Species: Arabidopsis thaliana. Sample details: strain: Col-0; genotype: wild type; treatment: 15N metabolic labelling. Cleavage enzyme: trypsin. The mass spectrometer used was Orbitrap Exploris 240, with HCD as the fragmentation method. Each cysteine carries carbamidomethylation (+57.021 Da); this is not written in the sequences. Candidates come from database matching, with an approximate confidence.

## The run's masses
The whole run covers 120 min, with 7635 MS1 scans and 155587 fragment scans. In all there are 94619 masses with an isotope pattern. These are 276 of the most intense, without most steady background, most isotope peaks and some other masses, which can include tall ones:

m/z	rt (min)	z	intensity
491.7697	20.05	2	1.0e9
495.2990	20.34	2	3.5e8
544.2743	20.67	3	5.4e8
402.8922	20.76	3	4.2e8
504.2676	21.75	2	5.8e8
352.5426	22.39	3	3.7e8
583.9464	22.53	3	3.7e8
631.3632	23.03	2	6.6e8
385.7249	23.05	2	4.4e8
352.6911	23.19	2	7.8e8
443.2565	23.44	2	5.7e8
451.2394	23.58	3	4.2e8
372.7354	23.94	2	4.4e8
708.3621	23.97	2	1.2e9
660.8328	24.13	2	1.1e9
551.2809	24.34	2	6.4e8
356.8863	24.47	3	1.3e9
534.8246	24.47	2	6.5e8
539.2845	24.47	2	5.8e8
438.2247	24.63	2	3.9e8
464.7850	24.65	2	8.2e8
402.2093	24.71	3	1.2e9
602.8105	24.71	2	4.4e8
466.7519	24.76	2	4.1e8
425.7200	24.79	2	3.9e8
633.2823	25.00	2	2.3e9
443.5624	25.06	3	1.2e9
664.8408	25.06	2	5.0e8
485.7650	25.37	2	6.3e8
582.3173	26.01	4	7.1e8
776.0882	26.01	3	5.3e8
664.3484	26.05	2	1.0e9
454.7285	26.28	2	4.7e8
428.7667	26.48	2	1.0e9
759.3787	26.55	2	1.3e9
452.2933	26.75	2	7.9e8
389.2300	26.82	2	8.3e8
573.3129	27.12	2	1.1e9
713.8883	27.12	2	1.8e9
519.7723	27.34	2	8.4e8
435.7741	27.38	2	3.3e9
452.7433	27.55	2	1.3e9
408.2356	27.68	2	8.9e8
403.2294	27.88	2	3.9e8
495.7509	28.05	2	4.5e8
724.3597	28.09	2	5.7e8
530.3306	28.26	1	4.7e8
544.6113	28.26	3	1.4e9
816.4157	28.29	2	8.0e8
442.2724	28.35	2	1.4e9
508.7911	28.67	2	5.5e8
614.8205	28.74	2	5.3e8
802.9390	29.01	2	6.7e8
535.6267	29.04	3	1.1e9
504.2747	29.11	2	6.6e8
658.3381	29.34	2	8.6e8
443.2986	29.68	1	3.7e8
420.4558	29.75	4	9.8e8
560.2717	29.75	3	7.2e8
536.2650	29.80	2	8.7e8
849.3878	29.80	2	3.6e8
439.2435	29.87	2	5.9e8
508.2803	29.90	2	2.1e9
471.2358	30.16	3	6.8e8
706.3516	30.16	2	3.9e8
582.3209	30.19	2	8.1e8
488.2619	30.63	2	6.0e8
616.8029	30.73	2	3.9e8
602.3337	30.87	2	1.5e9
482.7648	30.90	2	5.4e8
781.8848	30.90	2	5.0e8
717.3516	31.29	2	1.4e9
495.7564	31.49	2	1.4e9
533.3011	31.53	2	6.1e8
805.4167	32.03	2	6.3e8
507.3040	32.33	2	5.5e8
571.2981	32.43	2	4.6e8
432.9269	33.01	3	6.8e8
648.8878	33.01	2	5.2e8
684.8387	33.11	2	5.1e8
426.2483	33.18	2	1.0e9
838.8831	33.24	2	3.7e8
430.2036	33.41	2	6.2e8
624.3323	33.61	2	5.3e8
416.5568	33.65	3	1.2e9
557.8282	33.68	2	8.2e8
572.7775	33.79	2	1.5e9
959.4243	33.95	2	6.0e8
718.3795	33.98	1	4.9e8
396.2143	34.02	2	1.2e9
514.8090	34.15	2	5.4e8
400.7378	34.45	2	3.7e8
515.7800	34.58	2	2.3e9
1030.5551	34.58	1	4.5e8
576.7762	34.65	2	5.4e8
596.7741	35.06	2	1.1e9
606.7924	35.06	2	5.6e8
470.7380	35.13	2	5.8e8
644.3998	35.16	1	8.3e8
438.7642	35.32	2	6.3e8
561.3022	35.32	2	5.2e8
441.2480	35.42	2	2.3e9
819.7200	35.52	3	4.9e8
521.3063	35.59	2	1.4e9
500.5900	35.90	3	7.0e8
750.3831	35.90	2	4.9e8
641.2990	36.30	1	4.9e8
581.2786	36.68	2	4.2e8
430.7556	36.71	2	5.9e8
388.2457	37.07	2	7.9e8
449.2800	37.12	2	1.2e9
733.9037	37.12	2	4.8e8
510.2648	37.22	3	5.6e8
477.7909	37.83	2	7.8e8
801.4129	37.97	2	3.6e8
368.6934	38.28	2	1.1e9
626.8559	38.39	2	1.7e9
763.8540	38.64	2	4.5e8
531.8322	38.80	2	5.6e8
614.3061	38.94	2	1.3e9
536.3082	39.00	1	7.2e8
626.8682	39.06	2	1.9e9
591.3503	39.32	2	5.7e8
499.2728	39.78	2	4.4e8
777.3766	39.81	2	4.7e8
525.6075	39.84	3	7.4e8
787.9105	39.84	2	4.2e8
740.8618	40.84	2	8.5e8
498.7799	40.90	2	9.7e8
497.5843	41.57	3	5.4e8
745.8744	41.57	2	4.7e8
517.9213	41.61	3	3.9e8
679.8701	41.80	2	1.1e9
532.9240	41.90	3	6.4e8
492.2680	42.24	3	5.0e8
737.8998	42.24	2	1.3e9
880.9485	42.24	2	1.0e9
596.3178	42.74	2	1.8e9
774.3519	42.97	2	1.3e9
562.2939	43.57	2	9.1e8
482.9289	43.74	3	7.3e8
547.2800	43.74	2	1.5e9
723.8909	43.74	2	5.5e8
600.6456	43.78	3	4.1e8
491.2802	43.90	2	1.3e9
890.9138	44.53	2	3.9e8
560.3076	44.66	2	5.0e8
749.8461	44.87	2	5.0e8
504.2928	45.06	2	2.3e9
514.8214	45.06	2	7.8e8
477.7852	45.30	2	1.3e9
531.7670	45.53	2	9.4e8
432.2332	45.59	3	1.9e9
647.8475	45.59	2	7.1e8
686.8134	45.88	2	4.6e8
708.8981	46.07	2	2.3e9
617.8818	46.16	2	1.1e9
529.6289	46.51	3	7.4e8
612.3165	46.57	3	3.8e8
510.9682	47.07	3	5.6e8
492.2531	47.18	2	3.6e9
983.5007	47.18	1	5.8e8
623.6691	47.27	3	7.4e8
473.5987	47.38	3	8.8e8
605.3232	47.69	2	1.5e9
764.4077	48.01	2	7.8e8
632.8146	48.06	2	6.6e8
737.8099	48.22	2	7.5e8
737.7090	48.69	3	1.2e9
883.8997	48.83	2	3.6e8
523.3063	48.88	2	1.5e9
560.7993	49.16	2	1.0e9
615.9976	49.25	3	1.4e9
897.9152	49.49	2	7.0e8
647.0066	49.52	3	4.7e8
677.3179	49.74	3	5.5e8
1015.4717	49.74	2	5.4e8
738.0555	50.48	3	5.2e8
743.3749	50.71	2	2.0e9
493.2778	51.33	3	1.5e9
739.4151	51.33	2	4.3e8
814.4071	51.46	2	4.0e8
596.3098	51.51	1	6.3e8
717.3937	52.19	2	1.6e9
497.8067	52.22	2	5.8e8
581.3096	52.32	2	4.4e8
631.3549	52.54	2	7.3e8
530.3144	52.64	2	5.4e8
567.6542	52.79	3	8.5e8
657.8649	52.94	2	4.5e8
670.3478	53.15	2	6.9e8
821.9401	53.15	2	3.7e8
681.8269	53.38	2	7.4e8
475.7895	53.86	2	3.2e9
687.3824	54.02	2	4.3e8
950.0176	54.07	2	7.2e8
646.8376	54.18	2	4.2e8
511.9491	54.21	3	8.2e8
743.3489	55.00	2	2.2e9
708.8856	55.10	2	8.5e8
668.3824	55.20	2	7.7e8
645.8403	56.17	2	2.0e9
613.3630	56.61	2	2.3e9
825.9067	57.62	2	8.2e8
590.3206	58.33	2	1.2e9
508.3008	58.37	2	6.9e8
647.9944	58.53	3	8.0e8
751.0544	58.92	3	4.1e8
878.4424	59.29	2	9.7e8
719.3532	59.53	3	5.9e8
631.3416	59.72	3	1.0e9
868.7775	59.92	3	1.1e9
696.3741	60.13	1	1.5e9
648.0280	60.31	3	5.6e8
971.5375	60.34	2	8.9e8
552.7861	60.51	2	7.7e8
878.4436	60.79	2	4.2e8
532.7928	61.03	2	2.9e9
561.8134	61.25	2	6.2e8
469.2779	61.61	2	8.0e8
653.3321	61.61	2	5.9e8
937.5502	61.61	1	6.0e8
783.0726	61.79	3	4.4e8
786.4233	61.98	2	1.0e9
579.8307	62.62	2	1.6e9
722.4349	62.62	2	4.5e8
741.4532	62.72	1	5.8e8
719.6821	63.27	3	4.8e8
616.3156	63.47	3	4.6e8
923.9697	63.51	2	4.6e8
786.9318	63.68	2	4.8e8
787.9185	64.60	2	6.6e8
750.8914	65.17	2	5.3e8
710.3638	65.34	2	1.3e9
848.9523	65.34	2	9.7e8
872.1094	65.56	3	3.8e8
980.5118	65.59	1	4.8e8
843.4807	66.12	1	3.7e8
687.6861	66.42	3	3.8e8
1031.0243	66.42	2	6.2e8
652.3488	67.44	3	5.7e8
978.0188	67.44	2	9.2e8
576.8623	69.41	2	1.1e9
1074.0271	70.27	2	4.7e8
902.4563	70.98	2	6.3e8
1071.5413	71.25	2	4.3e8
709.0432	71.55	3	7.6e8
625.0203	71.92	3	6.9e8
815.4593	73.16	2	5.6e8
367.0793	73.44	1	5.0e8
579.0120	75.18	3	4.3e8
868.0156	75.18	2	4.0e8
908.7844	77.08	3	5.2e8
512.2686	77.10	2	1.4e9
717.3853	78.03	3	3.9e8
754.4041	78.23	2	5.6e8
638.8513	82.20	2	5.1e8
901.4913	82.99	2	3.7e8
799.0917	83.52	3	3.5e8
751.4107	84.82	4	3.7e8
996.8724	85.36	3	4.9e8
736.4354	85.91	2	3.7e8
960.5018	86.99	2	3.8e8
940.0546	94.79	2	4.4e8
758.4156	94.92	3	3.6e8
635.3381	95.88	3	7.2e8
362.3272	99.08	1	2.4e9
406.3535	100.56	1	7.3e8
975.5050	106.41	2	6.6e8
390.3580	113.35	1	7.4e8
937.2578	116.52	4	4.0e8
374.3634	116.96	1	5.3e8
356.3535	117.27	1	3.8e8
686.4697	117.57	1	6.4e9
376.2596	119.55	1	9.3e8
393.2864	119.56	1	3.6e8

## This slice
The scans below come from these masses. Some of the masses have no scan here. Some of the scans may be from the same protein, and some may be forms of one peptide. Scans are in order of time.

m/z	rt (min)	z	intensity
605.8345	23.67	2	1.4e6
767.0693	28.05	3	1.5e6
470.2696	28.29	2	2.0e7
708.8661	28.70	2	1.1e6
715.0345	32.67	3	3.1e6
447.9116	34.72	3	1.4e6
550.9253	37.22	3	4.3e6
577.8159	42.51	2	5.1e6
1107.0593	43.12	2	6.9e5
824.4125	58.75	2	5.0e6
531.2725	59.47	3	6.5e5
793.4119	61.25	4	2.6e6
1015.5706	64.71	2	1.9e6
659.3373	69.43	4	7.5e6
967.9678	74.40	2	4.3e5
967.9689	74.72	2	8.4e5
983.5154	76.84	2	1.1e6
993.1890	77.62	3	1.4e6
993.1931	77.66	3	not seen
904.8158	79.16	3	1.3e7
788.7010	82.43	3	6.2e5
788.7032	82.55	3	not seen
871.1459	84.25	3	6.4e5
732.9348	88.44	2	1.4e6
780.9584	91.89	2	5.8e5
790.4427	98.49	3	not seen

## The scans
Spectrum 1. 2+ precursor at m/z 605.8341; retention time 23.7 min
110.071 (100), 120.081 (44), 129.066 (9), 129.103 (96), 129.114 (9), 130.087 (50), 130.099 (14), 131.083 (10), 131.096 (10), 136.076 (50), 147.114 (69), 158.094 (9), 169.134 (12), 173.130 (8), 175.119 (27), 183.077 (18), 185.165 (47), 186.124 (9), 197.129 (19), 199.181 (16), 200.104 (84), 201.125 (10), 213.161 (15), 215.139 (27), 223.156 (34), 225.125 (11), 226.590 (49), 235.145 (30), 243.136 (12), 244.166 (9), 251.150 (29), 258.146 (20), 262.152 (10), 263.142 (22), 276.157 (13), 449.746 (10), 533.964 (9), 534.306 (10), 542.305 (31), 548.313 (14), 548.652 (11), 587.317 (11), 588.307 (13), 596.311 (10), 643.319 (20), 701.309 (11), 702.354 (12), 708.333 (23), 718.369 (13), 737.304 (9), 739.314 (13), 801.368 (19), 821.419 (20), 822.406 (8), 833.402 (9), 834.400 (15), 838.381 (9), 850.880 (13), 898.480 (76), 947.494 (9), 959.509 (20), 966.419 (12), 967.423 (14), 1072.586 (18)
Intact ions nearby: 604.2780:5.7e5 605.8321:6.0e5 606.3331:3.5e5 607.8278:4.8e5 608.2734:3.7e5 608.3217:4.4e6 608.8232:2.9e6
Ions assigned: 175.119: y1 | 588.307: y6 | 702.354: y7 | 898.480: y9 | 449.746: y9(2+) | 200.104: b2 | 158.094: y1-NH3 | 183.077: b2-NH3 | 129.114: Imm-R
Peptide candidates:
1) AQIPVNATSPGR, 0.90
Likely also present: HLEEQALLEK, charge 2, m/z 605.33; its peaks: 147.114: y1 | 251.150: b2 | 276.157: y2 | 708.333: b6 | 821.419: b7 | 959.509: y8 | 1072.586: y9

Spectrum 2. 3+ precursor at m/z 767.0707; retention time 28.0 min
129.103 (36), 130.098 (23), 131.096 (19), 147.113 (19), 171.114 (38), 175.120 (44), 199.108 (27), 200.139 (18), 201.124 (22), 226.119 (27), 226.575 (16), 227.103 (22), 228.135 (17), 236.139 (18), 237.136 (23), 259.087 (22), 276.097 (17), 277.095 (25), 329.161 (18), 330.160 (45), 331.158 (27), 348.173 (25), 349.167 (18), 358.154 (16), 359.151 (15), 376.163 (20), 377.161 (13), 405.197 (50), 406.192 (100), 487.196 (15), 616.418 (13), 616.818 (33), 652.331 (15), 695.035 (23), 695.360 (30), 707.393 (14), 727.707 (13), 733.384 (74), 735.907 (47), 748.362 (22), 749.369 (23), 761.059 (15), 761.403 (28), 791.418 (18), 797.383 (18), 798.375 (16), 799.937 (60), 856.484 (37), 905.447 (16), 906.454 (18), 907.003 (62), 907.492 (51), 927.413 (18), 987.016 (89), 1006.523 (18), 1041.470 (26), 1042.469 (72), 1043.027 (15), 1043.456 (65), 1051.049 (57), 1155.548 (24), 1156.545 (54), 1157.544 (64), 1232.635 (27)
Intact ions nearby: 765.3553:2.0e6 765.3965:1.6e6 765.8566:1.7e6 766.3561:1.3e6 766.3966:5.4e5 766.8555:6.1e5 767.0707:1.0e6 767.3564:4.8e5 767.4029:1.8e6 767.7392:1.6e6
Ions assigned: 175.120: y1 | 616.418: y5 | 707.393: y13(2+) | 735.907: y14(2+) | 799.937: y15(2+) | 856.484: y16(2+) | 907.003: y17(2+) | 987.016: y18(2+) | 1051.049: y19(2+) | 733.384: y20(3+) | 199.108: b2 | 487.196: b4 | 200.139: y3-NH3(2+) | 791.418: y15-NH3(2+) | 171.114: a2 | 761.059: p-H2O(3+)
Peptide candidates:
1) TPQCTIQGSIGRPGDDTVLKR, 0.90

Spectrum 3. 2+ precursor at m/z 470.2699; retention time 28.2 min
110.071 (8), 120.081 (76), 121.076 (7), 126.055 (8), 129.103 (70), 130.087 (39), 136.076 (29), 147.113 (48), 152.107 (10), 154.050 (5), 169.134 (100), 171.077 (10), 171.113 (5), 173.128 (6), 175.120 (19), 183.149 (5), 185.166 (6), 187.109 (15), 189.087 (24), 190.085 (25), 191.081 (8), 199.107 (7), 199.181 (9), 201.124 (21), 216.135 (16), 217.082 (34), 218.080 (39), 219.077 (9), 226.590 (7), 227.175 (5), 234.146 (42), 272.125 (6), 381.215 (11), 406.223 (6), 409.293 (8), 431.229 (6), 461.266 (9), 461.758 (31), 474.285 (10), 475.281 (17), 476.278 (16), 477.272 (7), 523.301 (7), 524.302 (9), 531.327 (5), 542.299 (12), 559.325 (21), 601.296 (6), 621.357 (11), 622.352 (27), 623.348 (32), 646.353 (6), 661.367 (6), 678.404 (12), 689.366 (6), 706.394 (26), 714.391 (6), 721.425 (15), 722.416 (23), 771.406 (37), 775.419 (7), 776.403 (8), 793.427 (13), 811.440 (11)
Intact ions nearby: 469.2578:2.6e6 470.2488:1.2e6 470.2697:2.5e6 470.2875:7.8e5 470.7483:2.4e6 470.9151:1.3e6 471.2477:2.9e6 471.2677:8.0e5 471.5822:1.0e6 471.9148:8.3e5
Ions assigned: 147.113: y1 | 234.146: y2 | 601.296: y5 | 714.391: y6 | 811.440: y7 | 406.223: y7(2+) | 706.394: b6 | 793.427: b7 | 129.103: y1-H2O | 130.087: y1-NH3 | 216.135: y2-H2O | 689.366: b6-NH3 | 775.419: b7-H2O | 776.403: b7-NH3 | 678.404: a6 | 461.266: p-H2O(2+) | 461.758: p-NH3(2+) | 120.081: Imm-F | 136.076: Imm-Y
Peptide candidates:
1) KPLGFYSK, 0.95
2) KPLGYFSK, 0.05
These differ by one swap of neighbours.

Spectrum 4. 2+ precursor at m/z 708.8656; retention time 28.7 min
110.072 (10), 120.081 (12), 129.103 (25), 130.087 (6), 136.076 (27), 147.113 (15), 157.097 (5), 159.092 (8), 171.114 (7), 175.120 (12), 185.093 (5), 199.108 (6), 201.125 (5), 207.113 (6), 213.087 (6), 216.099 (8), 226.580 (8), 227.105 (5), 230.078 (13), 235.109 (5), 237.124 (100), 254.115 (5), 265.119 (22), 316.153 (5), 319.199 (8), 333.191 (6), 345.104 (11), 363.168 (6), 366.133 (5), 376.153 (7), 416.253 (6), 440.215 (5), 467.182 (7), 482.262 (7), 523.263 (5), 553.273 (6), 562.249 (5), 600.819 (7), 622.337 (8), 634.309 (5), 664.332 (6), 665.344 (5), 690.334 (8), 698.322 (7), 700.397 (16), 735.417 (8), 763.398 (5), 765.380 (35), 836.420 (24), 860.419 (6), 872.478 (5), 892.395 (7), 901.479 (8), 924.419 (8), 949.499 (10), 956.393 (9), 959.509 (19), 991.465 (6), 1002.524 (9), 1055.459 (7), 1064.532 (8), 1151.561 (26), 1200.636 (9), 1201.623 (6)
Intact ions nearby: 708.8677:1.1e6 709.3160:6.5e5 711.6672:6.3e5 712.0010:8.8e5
Ions assigned: 175.120: y1 | 523.263: y4 | 622.337: y5 | 735.417: y6 | 872.478: y7 | 959.509: y8 | 665.344: y12(2+) | 185.093: b2 | 254.115: b3-H2O | 440.215: b5-H2O | 157.097: a2 | 110.072: Imm-H | 120.081: Imm-F
Peptide candidates:
1) SPSSVSHLVSNFR, 0.99
Likely also present: TYSDLAGPEYTAK, charge 2, m/z 708.33; its peaks: 147.113: y1 | 265.119: b2 | 319.199: y3 | 467.182: b4 | 482.262: y4 | 765.380: y7 | 836.420: y8 | 949.499: y9 | 1064.532: y10 | 1151.561: y11

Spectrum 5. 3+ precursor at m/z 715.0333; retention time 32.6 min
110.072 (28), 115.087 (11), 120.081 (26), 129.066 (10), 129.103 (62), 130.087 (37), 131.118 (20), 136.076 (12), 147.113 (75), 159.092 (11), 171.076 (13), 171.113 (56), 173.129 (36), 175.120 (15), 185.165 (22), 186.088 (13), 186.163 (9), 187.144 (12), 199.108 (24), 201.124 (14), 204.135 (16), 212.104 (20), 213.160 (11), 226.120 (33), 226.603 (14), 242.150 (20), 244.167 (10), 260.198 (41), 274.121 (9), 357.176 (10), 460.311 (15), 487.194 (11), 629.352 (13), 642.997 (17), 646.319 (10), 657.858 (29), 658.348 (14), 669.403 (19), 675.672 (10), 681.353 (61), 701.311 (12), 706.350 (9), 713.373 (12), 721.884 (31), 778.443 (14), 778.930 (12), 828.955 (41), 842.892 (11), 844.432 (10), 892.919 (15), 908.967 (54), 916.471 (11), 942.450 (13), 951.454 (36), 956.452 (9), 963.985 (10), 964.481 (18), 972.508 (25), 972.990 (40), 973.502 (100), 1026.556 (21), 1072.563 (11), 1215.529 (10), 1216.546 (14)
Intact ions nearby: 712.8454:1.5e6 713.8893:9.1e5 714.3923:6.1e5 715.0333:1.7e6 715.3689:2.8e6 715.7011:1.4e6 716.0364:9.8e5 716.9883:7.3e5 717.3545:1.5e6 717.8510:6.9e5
Relative to scan 2, the neutral mass is about 156.11 Da lighter. Shared peaks include that scan's b2 and b4. Moved by the same mass, divided by the ion's charge: that scan's y5 to 460.311 (y4 here), y13(2+) to 629.352 (y12(2+) here), y14(2+) to 657.858 (y13(2+) here), y15(2+) to 721.884 (y14(2+) here), y17(2+) to 828.955 (y16(2+) here).
Ions assigned: 147.113: y1 | 260.198: y2 | 460.311: y4 | 844.432: y8 | 629.352: y12(2+) | 657.858: y13(2+) | 721.884: y14(2+) | 828.955: y16(2+) | 908.967: y17(2+) | 972.990: y18(2+) | 681.353: y19(3+) | 199.108: b2 | 487.194: b4 | 892.919: b17(2+) | 942.450: b18(2+) | 129.103: y1-H2O | 130.087: y1-NH3 | 713.373: y14-NH3(2+) | 963.985: y18-H2O(2+) | 964.481: y18-NH3(2+) | 171.113: a2
Peptide candidates:
1) TPQCTIQGSIGRPGDDTVLK, 0.99

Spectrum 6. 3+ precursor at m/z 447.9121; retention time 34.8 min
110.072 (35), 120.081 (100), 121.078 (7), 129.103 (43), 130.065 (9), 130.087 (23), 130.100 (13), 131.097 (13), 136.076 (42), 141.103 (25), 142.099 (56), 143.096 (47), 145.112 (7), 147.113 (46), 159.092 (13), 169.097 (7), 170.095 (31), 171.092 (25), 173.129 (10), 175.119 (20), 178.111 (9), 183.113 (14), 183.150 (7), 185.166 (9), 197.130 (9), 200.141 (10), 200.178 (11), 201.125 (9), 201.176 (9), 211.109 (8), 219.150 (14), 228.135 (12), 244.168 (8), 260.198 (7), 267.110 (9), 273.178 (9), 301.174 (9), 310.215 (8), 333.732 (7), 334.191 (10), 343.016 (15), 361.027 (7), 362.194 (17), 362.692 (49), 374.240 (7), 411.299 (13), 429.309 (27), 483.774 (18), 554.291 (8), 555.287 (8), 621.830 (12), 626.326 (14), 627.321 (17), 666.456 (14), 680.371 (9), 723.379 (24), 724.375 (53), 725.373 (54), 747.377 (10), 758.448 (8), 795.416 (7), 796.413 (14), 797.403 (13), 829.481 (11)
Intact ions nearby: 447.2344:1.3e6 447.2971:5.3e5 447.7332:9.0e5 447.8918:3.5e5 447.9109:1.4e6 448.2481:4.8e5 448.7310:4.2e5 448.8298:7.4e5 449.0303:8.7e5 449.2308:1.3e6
Ions assigned: 147.113: y1 | 260.198: y2 | 374.240: y3 | 758.448: y7 | 829.481: y8 | 483.774: y9(2+) | 621.830: y11(2+) | 129.103: y1-H2O | 130.087: y1-NH3 | 219.150: a2 | 110.072: Imm-H | 120.081: Imm-F
Peptide candidates:
1) VFEHAGDLVNIK, 0.99

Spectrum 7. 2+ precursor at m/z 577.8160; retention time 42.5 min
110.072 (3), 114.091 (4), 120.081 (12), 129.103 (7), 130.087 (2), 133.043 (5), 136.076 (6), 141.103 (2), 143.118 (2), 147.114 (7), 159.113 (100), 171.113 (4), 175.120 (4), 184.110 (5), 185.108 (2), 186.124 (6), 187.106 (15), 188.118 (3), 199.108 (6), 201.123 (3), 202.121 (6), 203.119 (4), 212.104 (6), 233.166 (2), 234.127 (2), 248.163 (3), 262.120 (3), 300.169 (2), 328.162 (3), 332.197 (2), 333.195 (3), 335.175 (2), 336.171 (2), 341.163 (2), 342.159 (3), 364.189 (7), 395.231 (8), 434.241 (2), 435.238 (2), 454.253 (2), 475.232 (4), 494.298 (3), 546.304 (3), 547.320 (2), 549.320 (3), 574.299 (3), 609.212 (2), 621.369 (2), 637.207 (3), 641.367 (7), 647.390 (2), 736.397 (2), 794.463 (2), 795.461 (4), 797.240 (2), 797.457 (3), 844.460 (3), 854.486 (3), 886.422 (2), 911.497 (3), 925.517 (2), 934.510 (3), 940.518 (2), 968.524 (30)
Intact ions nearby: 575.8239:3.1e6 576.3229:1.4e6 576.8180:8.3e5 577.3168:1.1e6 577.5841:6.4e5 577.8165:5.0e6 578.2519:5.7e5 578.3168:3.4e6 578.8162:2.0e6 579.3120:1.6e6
Ions assigned: 147.114: y1 | 248.163: y2 | 395.231: y3 | 494.298: y4 | 641.367: y5 | 797.457: y7 | 854.486: y8 | 911.497: y9 | 968.524: y10 | 187.106: b2 | 129.103: y1-H2O | 130.087: y1-NH3 | 159.113: a2 | 120.081: Imm-F
Peptide candidates:
1) SVGGGGVFVFTK, 0.99

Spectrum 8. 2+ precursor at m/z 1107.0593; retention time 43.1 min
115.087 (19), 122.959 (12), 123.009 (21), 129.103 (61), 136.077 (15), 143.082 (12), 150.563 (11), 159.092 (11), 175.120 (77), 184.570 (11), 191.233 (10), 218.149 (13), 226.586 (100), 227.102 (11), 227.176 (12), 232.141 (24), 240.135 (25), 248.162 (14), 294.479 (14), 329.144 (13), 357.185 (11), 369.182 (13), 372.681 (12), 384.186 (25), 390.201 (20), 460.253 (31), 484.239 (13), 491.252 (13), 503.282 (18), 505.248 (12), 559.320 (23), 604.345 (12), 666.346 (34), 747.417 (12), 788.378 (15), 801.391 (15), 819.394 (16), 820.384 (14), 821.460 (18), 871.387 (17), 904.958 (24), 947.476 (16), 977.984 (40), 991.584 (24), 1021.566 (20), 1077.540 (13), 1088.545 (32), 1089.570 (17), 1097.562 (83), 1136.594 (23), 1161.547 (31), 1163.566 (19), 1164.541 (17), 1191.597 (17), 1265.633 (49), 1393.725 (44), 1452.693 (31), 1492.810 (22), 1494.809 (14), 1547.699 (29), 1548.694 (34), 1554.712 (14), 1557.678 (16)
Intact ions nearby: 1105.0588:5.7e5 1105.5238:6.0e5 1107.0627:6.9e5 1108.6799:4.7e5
Ions assigned: 175.120: y1 | 460.253: y4 | 559.320: y5 | 821.460: y7 | 1021.566: y9 | 1136.594: y10 | 1265.633: y11 | 1393.725: y12 | 1492.810: y13 | 977.984: y17(2+) | 819.394: b7 | 947.476: b8 | 1554.712: b13 | 240.135: b2-H2O | 801.391: b7-H2O | 1097.562: p-H2O(2+) | 136.077: Imm-Y
Peptide candidates:
1) EKFGEEVKEDSLYVVAVDR picked at isotope +1, 0.98

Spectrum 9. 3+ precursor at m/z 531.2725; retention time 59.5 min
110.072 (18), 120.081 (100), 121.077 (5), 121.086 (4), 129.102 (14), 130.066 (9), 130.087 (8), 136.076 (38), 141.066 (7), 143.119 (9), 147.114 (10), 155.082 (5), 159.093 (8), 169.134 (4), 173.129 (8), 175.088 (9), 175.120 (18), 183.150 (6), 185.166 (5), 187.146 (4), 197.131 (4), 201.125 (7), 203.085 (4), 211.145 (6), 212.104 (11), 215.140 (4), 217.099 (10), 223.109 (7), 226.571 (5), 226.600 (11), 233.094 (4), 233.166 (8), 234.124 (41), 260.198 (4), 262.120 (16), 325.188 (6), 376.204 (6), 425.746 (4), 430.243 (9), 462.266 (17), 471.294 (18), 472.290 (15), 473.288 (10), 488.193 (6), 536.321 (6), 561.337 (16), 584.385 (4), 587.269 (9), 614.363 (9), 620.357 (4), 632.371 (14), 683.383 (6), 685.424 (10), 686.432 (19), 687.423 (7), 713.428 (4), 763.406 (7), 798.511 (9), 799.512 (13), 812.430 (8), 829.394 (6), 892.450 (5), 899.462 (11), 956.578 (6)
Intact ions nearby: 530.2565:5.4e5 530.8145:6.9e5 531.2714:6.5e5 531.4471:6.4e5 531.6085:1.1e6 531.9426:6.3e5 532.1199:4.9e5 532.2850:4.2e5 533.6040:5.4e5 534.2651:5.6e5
Ions assigned: 175.120: y1 | 462.266: y4 | 561.337: y5 | 632.371: y6 | 763.406: y7 | 892.450: y8 | 488.193: b4 | 587.269: b5 | 829.394: b7 | 614.363: y6-H2O | 212.104: b2-H2O
Peptide candidates:
1) TQEEVIEMAVSSIR, 0.99

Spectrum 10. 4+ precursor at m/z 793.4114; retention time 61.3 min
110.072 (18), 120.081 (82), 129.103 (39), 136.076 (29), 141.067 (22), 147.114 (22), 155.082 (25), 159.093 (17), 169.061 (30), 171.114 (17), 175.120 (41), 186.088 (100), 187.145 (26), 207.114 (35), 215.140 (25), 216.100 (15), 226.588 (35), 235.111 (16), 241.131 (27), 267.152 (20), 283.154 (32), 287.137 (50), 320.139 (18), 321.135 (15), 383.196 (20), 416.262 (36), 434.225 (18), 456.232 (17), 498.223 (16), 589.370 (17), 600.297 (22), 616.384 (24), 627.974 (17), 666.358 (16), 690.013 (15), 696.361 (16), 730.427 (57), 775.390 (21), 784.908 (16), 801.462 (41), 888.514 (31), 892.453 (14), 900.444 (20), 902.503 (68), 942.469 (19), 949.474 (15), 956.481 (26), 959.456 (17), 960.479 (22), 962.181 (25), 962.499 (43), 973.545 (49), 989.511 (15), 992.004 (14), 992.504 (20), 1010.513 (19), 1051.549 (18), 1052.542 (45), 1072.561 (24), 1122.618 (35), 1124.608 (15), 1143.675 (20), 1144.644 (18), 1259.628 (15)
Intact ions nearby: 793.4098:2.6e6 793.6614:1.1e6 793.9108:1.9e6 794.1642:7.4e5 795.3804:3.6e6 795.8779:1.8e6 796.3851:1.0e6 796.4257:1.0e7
Ions assigned: 175.120: y1 | 416.262: y4 | 616.384: y6 | 730.427: y7 | 801.462: y8 | 902.503: y9 | 973.545: y10 | 1143.675: y12 | 960.479: y18(2+) | 962.181: y28(3+) | 186.088: b2 | 287.137: b3 | 900.444: b17(2+) | 169.061: b2-NH3 | 383.196: internal PGID | 498.223: internal PGIDD | 110.072: Imm-H
Peptide candidates:
1) ANTPGIDDVVVAVHCHNDLGLATANSIAGIR, 0.90

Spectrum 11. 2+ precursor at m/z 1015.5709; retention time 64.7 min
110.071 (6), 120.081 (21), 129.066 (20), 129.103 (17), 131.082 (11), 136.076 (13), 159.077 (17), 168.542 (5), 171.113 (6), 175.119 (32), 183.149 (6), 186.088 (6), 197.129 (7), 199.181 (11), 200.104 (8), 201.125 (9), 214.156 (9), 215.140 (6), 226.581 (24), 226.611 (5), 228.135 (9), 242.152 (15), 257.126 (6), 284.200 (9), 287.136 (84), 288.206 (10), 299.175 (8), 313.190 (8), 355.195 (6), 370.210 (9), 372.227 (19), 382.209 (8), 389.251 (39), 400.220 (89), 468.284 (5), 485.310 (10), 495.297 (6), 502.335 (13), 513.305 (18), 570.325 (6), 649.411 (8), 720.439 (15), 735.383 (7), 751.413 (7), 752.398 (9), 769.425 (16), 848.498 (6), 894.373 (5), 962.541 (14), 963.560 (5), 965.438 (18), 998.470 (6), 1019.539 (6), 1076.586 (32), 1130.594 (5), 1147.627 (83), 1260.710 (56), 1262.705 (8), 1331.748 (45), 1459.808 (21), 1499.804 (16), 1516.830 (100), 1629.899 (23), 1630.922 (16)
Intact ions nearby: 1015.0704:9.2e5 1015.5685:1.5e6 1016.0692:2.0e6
Ions assigned: 175.119: y1 | 288.206: y2 | 389.251: y3 | 502.335: y4 | 649.411: y5 | 720.439: y6 | 848.498: y7 | 962.541: y8 | 1076.586: y9 | 1147.627: y10 | 1260.710: y11 | 1331.748: y12 | 1459.808: y13 | 1516.830: y14 | 1629.899: y15 | 159.077: b2 | 287.136: b3 | 400.220: b4 | 513.305: b5 | 570.325: b6 | 769.425: b8 | 372.227: y3-NH3 | 485.310: y4-NH3 | 1130.594: y10-NH3 | 1499.804: y14-NH3 | 382.209: b4-H2O | 495.297: b5-H2O | 751.413: b8-H2O | 752.398: b8-NH3 | 131.082: a2 | 171.113: internal IG | 186.088: internal GQ | 197.129: internal IT-H2O | 200.104: internal AQ | 214.156: internal QL-CO | 215.140: internal IT | 242.152: internal QL | 257.126: internal GQA | 284.200: internal LIG | 313.190: internal AQL | 370.210: internal IGQA | 120.081: Imm-F
Peptide candidates:
1) SAQLIGQAIANNQAFITLR picked at isotope +1, 0.90

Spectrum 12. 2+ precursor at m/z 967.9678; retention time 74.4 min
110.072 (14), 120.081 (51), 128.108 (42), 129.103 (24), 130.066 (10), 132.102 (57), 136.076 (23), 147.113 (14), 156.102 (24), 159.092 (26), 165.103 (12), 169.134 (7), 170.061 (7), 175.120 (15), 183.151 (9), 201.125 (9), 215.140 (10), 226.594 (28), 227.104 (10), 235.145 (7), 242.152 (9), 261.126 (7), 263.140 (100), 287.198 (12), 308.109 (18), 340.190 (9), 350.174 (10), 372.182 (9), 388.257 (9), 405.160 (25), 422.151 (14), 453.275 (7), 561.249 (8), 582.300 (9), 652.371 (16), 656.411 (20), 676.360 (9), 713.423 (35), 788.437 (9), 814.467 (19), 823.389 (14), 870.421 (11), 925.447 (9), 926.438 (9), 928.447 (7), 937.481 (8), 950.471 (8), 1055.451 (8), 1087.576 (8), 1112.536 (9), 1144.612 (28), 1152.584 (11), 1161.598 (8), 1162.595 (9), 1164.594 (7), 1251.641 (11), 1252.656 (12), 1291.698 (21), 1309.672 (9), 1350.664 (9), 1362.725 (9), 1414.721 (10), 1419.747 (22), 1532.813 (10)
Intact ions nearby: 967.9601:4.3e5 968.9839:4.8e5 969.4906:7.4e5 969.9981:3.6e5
Ions assigned: 147.113: y1 | 1152.584: y10 | 1251.641: y11 | 1414.721: y12 | 308.109: b2 | 422.151: b3 | 129.103: y1-H2O | 120.081: Imm-F | 136.076: Imm-Y
Peptide candidates:
1) FCNVYVDLDFVVSETK, 0.90

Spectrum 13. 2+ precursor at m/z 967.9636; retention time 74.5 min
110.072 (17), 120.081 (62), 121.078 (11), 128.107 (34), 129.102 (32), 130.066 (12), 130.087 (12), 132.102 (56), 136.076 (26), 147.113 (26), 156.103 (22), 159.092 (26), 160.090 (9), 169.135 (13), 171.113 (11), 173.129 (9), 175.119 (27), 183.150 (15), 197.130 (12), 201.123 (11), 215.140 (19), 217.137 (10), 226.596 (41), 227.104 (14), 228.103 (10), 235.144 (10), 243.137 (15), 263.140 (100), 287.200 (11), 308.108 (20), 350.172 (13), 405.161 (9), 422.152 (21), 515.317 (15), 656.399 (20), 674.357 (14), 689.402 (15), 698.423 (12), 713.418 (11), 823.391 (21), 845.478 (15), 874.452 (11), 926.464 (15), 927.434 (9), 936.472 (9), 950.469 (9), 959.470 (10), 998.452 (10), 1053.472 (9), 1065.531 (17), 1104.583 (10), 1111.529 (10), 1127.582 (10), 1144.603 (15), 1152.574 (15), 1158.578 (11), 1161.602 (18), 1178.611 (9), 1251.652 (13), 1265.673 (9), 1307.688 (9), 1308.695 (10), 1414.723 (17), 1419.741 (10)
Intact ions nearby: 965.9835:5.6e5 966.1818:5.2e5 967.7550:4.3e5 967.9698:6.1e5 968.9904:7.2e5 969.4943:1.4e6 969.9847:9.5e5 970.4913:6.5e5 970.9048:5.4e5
Same precursor as scan 12 and at about the same time. Recurring here: scan 12's b2, b3, y1, y10, y11 and y12.
Ions assigned: 147.113: y1 | 1152.574: y10 | 1251.652: y11 | 1414.723: y12 | 308.108: b2 | 422.152: b3 | 129.102: y1-H2O | 130.087: y1-NH3 | 959.470: p-NH3(2+) | 120.081: Imm-F | 136.076: Imm-Y
Peptide candidates:
1) FCNVYVDLDFVVSETK, 0.90

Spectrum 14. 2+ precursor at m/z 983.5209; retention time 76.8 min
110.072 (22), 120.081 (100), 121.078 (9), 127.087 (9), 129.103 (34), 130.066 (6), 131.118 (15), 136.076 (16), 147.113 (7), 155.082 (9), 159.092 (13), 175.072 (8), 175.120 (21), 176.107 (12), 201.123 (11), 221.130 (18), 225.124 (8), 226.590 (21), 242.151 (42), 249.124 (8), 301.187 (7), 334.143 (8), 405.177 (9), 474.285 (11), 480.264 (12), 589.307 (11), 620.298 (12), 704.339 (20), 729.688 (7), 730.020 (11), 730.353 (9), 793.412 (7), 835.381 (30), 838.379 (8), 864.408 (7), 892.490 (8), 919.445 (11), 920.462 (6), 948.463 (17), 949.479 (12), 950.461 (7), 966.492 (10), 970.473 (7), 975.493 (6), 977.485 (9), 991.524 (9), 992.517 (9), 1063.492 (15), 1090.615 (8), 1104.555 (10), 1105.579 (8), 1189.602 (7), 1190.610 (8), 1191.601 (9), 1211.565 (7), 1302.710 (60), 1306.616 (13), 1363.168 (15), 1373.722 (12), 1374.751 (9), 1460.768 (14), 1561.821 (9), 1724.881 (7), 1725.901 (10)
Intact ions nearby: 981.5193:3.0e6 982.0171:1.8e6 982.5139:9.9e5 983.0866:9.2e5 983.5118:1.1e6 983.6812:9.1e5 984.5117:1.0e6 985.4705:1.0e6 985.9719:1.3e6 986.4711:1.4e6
Ions assigned: 175.120: y1 | 793.412: y7 | 892.490: y8 | 1090.615: y10 | 1302.710: y12 | 1373.722: y13 | 1460.768: y14 | 1561.821: y15 | 1724.881: y16 | 242.151: b2 | 975.493: b9 | 225.124: b2-NH3 | 120.081: Imm-F | 136.076: Imm-Y
Peptide candidates:
1) LQYTSAPDVVVLFEAASR, 0.99

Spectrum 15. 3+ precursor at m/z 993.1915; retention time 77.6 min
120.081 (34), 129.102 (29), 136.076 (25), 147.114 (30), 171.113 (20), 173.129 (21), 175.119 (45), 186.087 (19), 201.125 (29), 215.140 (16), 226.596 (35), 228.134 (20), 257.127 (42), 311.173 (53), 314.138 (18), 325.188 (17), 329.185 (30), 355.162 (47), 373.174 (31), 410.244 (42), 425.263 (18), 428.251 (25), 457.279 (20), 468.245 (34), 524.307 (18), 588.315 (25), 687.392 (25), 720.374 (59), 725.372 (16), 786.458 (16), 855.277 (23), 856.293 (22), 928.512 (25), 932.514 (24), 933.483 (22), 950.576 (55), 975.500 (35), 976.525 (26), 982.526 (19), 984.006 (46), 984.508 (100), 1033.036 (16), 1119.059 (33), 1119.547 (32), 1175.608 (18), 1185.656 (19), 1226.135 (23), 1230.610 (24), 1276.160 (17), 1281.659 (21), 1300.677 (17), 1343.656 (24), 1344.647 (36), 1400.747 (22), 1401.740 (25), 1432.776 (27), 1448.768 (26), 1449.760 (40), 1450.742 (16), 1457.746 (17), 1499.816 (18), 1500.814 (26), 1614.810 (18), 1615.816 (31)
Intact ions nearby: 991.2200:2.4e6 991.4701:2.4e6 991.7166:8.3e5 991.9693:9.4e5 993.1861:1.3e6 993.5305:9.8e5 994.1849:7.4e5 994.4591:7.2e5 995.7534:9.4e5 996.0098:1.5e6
Ions assigned: nothing assigned
Peptide candidates: unassigned

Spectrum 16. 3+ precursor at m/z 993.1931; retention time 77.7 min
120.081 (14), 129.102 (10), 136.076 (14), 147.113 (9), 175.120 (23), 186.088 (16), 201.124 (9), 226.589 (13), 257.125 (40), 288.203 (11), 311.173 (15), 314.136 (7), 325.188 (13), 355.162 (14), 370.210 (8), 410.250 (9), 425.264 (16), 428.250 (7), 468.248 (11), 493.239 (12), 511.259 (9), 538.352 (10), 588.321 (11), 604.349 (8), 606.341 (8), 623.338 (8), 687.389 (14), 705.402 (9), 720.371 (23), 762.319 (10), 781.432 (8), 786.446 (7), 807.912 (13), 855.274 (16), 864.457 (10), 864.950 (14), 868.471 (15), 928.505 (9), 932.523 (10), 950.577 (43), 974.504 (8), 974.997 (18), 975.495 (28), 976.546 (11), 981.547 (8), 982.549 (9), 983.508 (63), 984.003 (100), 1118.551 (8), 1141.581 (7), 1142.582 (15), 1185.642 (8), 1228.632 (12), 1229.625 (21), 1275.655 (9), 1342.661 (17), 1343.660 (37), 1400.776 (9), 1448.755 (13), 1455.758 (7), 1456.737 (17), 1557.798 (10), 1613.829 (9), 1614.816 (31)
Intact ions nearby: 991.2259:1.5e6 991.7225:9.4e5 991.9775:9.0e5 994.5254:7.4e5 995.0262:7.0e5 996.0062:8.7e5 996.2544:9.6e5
Ions assigned: 147.113: y1 | 1448.755: y12 | 1118.551: y20(2+) | 428.250: b5 | 129.102: y1-H2O | 606.341: y5-NH3 | 311.173: b4-H2O | 136.076: Imm-Y
Peptide candidates:
1) AGVTVVTIGDTVGINMPHEYGELVTYLK picked at isotope +1, 0.60
2) none of these, 0.40

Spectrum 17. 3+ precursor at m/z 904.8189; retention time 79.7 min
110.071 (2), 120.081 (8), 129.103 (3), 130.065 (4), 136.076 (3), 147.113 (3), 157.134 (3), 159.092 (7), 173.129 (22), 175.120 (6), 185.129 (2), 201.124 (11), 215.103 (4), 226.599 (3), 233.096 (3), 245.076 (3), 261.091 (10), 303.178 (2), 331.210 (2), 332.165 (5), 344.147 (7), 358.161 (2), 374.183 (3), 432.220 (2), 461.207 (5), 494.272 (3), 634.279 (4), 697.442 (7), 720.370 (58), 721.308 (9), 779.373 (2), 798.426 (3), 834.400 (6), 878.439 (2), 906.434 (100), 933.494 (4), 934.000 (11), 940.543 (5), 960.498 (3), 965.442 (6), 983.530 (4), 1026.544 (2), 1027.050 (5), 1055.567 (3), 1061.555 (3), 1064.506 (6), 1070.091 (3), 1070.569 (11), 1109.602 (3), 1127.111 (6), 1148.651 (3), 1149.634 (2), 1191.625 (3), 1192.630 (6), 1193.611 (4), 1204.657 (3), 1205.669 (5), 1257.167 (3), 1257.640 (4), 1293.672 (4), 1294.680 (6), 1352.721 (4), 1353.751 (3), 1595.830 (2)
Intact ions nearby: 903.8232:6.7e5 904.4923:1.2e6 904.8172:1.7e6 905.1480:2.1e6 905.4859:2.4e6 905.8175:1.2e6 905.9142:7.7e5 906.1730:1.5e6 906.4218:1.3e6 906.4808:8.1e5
Ions assigned: 175.120: y1 | 331.210: y3 | 697.442: y7 | 940.543: y9 | 1055.567: y10 | 1192.630: y11 | 1293.672: y12 | 933.494: y18(2+) | 1026.544: y20(2+) | 201.124: b2 | 332.165: b3 | 461.207: b4 | 1061.555: y21-NH3(2+) | 173.129: a2 | 233.096: internal ME-CO | 261.091: internal ME | 110.071: Imm-H | 159.092: Imm-W | 1294.680: y12 13C
Peptide candidates:
1) SIMELSSVGTLSTLTHDGWPLGVGVR, 0.90
Likely also present: AIM(ox)SNEEFDNLKEELMWEGSSVVMLSSDEQR, charge 4, m/z 905.67; its peaks: 185.129: b2 | 303.178: y2 | 432.220: y3 | 634.279: y5 | 834.400: y7 | 965.442: y8 | 1064.506: y9

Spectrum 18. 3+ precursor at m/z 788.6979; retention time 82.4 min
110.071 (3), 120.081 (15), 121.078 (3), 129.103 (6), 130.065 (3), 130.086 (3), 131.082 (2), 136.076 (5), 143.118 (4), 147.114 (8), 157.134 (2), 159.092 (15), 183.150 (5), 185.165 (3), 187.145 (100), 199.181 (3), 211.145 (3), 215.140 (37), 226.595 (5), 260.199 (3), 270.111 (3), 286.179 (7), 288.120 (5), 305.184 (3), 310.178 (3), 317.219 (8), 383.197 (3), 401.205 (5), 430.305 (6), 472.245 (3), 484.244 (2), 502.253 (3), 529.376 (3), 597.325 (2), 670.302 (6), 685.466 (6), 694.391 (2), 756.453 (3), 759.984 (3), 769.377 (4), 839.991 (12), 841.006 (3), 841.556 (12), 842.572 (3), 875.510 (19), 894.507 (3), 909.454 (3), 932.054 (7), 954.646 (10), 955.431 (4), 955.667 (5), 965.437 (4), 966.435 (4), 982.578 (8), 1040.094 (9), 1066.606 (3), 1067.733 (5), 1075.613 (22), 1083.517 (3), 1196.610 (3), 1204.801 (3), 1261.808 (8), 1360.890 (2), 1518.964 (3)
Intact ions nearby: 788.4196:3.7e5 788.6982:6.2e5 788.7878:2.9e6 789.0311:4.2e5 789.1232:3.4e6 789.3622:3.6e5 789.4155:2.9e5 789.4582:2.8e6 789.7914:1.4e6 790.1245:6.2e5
Ions assigned: 147.114: y1 | 310.178: y2 | 670.302: y6 | 769.377: y7 | 129.103: y1-H2O | 130.086: y1-NH3 | 185.165: a2 | 120.081: Imm-F | 136.076: Imm-Y | 159.092: Imm-W
Peptide candidates:
1) VLQMEDFMEDGIWVASSDYK picked at isotope +1, 0.60
2) none of these, 0.40

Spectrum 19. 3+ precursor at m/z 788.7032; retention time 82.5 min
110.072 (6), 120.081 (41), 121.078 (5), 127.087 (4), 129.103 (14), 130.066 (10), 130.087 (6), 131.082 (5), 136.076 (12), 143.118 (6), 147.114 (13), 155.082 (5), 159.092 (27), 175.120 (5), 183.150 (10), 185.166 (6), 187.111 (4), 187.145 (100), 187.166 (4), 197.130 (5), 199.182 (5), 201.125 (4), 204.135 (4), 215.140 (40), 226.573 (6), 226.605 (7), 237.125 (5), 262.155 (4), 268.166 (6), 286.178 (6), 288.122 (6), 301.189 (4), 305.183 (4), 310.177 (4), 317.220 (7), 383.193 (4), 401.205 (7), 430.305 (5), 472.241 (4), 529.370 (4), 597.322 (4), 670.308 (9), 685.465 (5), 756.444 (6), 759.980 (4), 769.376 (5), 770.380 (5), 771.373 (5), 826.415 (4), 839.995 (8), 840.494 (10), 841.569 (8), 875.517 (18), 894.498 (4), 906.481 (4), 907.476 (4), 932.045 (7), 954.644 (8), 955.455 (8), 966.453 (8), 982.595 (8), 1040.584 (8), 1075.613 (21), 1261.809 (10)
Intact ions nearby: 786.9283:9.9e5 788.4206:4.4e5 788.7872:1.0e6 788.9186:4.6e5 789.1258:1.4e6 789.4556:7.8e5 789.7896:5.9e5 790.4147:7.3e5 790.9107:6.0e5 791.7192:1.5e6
Ions assigned: 147.114: y1 | 310.177: y2 | 670.308: y6 | 769.376: y7 | 955.455: y8 | 129.103: y1-H2O | 130.087: y1-NH3 | 185.166: a2 | 120.081: Imm-F | 136.076: Imm-Y | 159.092: Imm-W | 770.380: y7 13C
Peptide candidates:
1) VLQMEDFMEDGIWVASSDYK picked at isotope +1, 0.75
2) none of these, 0.25

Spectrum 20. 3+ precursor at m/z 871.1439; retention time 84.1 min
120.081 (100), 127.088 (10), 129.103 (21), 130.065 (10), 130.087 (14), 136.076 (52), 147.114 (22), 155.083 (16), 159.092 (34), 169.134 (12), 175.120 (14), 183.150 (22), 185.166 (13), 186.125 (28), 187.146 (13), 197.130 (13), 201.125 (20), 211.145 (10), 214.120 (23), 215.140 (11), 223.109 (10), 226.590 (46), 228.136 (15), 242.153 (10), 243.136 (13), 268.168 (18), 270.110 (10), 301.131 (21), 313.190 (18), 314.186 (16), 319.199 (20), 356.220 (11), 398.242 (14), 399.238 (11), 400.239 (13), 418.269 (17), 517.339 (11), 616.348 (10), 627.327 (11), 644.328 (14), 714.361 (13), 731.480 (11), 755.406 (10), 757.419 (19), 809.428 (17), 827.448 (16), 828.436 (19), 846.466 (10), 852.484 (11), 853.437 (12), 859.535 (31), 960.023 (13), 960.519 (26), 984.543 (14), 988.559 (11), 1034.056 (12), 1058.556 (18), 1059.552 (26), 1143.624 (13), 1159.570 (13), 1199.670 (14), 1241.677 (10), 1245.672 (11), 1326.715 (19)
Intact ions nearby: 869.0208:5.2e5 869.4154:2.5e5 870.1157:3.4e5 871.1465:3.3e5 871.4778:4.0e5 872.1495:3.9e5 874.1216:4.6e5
Ions assigned: 147.114: y1 | 319.199: y3 | 418.269: y4 | 517.339: y5 | 731.480: y7 | 859.535: y9 | 988.559: y10 | 1245.672: y12 | 1199.670: y22(2+) | 214.120: b2 | 313.190: b3 | 627.327: b5 | 714.361: b6 | 827.448: b7 | 129.103: y1-H2O | 130.087: y1-NH3 | 201.125: y2-NH3 | 984.543: y19-NH3(2+) | 809.428: b7-H2O | 186.125: a2 | 356.220: internal LLE | 159.092: Imm-W
Peptide candidates:
1) NVVQWSLPSLLEEQEGATLVVTAK, 0.99

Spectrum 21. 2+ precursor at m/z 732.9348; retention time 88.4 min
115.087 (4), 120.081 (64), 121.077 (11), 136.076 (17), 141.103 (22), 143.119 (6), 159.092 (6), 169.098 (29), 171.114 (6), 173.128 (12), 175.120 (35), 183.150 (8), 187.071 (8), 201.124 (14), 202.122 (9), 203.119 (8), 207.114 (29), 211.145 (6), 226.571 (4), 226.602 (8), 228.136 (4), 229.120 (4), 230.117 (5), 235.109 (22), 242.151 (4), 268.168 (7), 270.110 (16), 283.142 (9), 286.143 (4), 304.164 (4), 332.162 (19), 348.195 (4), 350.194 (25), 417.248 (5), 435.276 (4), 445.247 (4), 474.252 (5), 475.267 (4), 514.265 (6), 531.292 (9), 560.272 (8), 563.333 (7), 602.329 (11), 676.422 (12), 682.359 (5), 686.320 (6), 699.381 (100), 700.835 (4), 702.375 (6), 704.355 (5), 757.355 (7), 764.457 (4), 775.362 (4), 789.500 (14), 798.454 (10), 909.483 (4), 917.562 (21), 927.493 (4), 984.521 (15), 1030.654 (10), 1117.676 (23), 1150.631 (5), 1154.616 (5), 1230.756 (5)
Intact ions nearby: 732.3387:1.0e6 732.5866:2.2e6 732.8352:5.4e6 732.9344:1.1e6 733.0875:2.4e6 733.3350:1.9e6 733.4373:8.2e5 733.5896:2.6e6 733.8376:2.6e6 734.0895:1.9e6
Ions assigned: 175.120: y1 | 435.276: y3 | 563.333: y4 | 676.422: y5 | 789.500: y6 | 917.562: y7 | 1030.654: y8 | 1117.676: y9 | 1230.756: y10 | 235.109: b2 | 348.195: b3 | 207.114: a2 | 120.081: Imm-F
Peptide candidates:
1) SFLSLQLLQFIR, 0.99

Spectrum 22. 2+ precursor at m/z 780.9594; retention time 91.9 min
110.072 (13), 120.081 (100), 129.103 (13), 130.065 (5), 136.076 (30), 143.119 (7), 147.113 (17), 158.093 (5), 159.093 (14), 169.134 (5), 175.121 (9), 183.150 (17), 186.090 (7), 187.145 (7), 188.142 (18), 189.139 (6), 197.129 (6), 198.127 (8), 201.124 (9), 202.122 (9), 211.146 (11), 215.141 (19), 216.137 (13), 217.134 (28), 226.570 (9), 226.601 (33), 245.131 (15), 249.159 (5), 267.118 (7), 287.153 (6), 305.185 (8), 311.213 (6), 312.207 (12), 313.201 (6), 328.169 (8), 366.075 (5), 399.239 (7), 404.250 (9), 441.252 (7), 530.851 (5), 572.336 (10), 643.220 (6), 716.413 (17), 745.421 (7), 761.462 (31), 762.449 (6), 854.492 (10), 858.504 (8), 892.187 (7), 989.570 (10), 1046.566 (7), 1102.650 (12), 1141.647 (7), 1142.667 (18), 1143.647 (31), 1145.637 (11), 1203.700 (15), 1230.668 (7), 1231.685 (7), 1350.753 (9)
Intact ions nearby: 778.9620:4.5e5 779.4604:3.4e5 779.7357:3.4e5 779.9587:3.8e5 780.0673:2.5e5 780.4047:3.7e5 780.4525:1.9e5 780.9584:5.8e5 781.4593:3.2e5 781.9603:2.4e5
Ions assigned: 147.113: y1 | 404.250: y4 | 761.462: y7 | 989.570: y9 | 1102.650: y10 | 1203.700: y11 | 1350.753: y12 | 211.146: b2 | 572.336: b5 | 129.103: y1-H2O | 441.252: b4-H2O | 183.150: a2 | 120.081: Imm-F
Peptide candidates:
1) LPFTIDIPFISGIK, 0.99

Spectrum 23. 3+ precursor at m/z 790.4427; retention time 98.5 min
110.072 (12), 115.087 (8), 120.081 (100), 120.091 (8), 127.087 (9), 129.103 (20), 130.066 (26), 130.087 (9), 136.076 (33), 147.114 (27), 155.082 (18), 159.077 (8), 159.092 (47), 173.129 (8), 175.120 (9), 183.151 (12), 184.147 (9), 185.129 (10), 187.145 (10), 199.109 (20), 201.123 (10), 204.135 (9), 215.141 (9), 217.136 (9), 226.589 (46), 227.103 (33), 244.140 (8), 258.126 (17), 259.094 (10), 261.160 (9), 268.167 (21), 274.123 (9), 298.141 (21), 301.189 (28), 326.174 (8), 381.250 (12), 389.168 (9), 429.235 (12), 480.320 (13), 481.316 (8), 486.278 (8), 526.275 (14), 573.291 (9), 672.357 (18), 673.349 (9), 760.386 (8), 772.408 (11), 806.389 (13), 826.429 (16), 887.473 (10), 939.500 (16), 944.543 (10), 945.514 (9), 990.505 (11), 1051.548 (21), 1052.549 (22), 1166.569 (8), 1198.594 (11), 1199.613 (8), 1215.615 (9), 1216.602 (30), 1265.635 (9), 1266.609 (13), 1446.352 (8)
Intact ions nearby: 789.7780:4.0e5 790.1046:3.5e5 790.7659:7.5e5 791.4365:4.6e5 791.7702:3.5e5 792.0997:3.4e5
Ions assigned: nothing assigned
Peptide candidates: none found

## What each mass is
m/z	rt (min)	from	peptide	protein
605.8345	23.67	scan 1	AQIPVNATSPGR	PAP10
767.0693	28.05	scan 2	TPQCTIQGSIGRPGDDTVLKR	GLUTRBP
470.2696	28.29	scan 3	KPLGFYSK	PCP
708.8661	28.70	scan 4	SPSSVSHLVSNFR	At1g31730
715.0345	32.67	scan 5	TPQCTIQGSIGRPGDDTVLK	GLUTRBP
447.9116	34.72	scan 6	VFEHAGDLVNIK	At1g31730
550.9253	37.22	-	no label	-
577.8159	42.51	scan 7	SVGGGGVFVFTK	PAP10
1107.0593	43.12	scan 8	EKFGEEVKEDSLYVVAVDR picked at isotope +1	GLUTRBP
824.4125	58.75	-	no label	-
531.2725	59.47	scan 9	TQEEVIEMAVSSIR	MAM1 (or a close relative)
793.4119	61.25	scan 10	ANTPGIDDVVVAVHCHNDLGLATANSIAGIR	MAM1
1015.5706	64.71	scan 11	SAQLIGQAIANNQAFITLR picked at isotope +1	PHB2 (or a close relative)
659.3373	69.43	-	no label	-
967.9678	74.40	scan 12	FCNVYVDLDFVVSETK	GLUTRBP
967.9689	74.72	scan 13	FCNVYVDLDFVVSETK	GLUTRBP
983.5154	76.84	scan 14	LQYTSAPDVVVLFEAASR	PAP10
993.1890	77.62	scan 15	no label	-
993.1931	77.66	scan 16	AGVTVVTIGDTVGINMPHEYGELVTYLK picked at isotope +1 (uncertain)	MAM1, if the peptide is right
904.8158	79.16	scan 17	SIMELSSVGTLSTLTHDGWPLGVGVR	GLUTRBP
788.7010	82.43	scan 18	VLQMEDFMEDGIWVASSDYK picked at isotope +1 (uncertain)	GLUTRBP, if the peptide is right
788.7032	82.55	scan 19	VLQMEDFMEDGIWVASSDYK picked at isotope +1 (uncertain)	GLUTRBP, if the peptide is right
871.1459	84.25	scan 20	NVVQWSLPSLLEEQEGATLVVTAK	PAP10
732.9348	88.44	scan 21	SFLSLQLLQFIR	PAP10
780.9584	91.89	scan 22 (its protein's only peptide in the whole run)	LPFTIDIPFISGIK	GCS1 (rests on one peptide)
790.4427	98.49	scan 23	no label	-

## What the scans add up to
- Scans 1, 7, 14, 20 and 21: 5 peptides of Probable plastid-lipid-associated protein 10, chloroplastic (PAP10, Q8W4F1). These scans cover residues 115-132, 158-181, 220-231, 235-246 and 267-278 of its 284 residues.
- Scans 2, 5, 8, 12, 13 and 17: 5 peptides of Glutamyl-tRNA reductase-binding protein, chloroplastic (GLUTRBP, Q9LU39). These scans cover residues 67-92, 128-148, 155-173 and 222-237 of its 317 residues. Scans 18 and 19 may belong here too.
- Scans 4 and 6: 2 peptides of AP-4 complex subunit epsilon (At1g31730, Q8L7A9). These scans cover residues 188-200 and 443-454 of its 938 residues.
- Scans 9 and 10: 2 peptides of Methylthioalkylmalate synthase 1, chloroplastic (MAM1, Q9FG67). These scans cover residues 203-216 and 279-309 of its 506 residues. 1 of the peptides could also come from a close relative. Scan 16 may belong here too.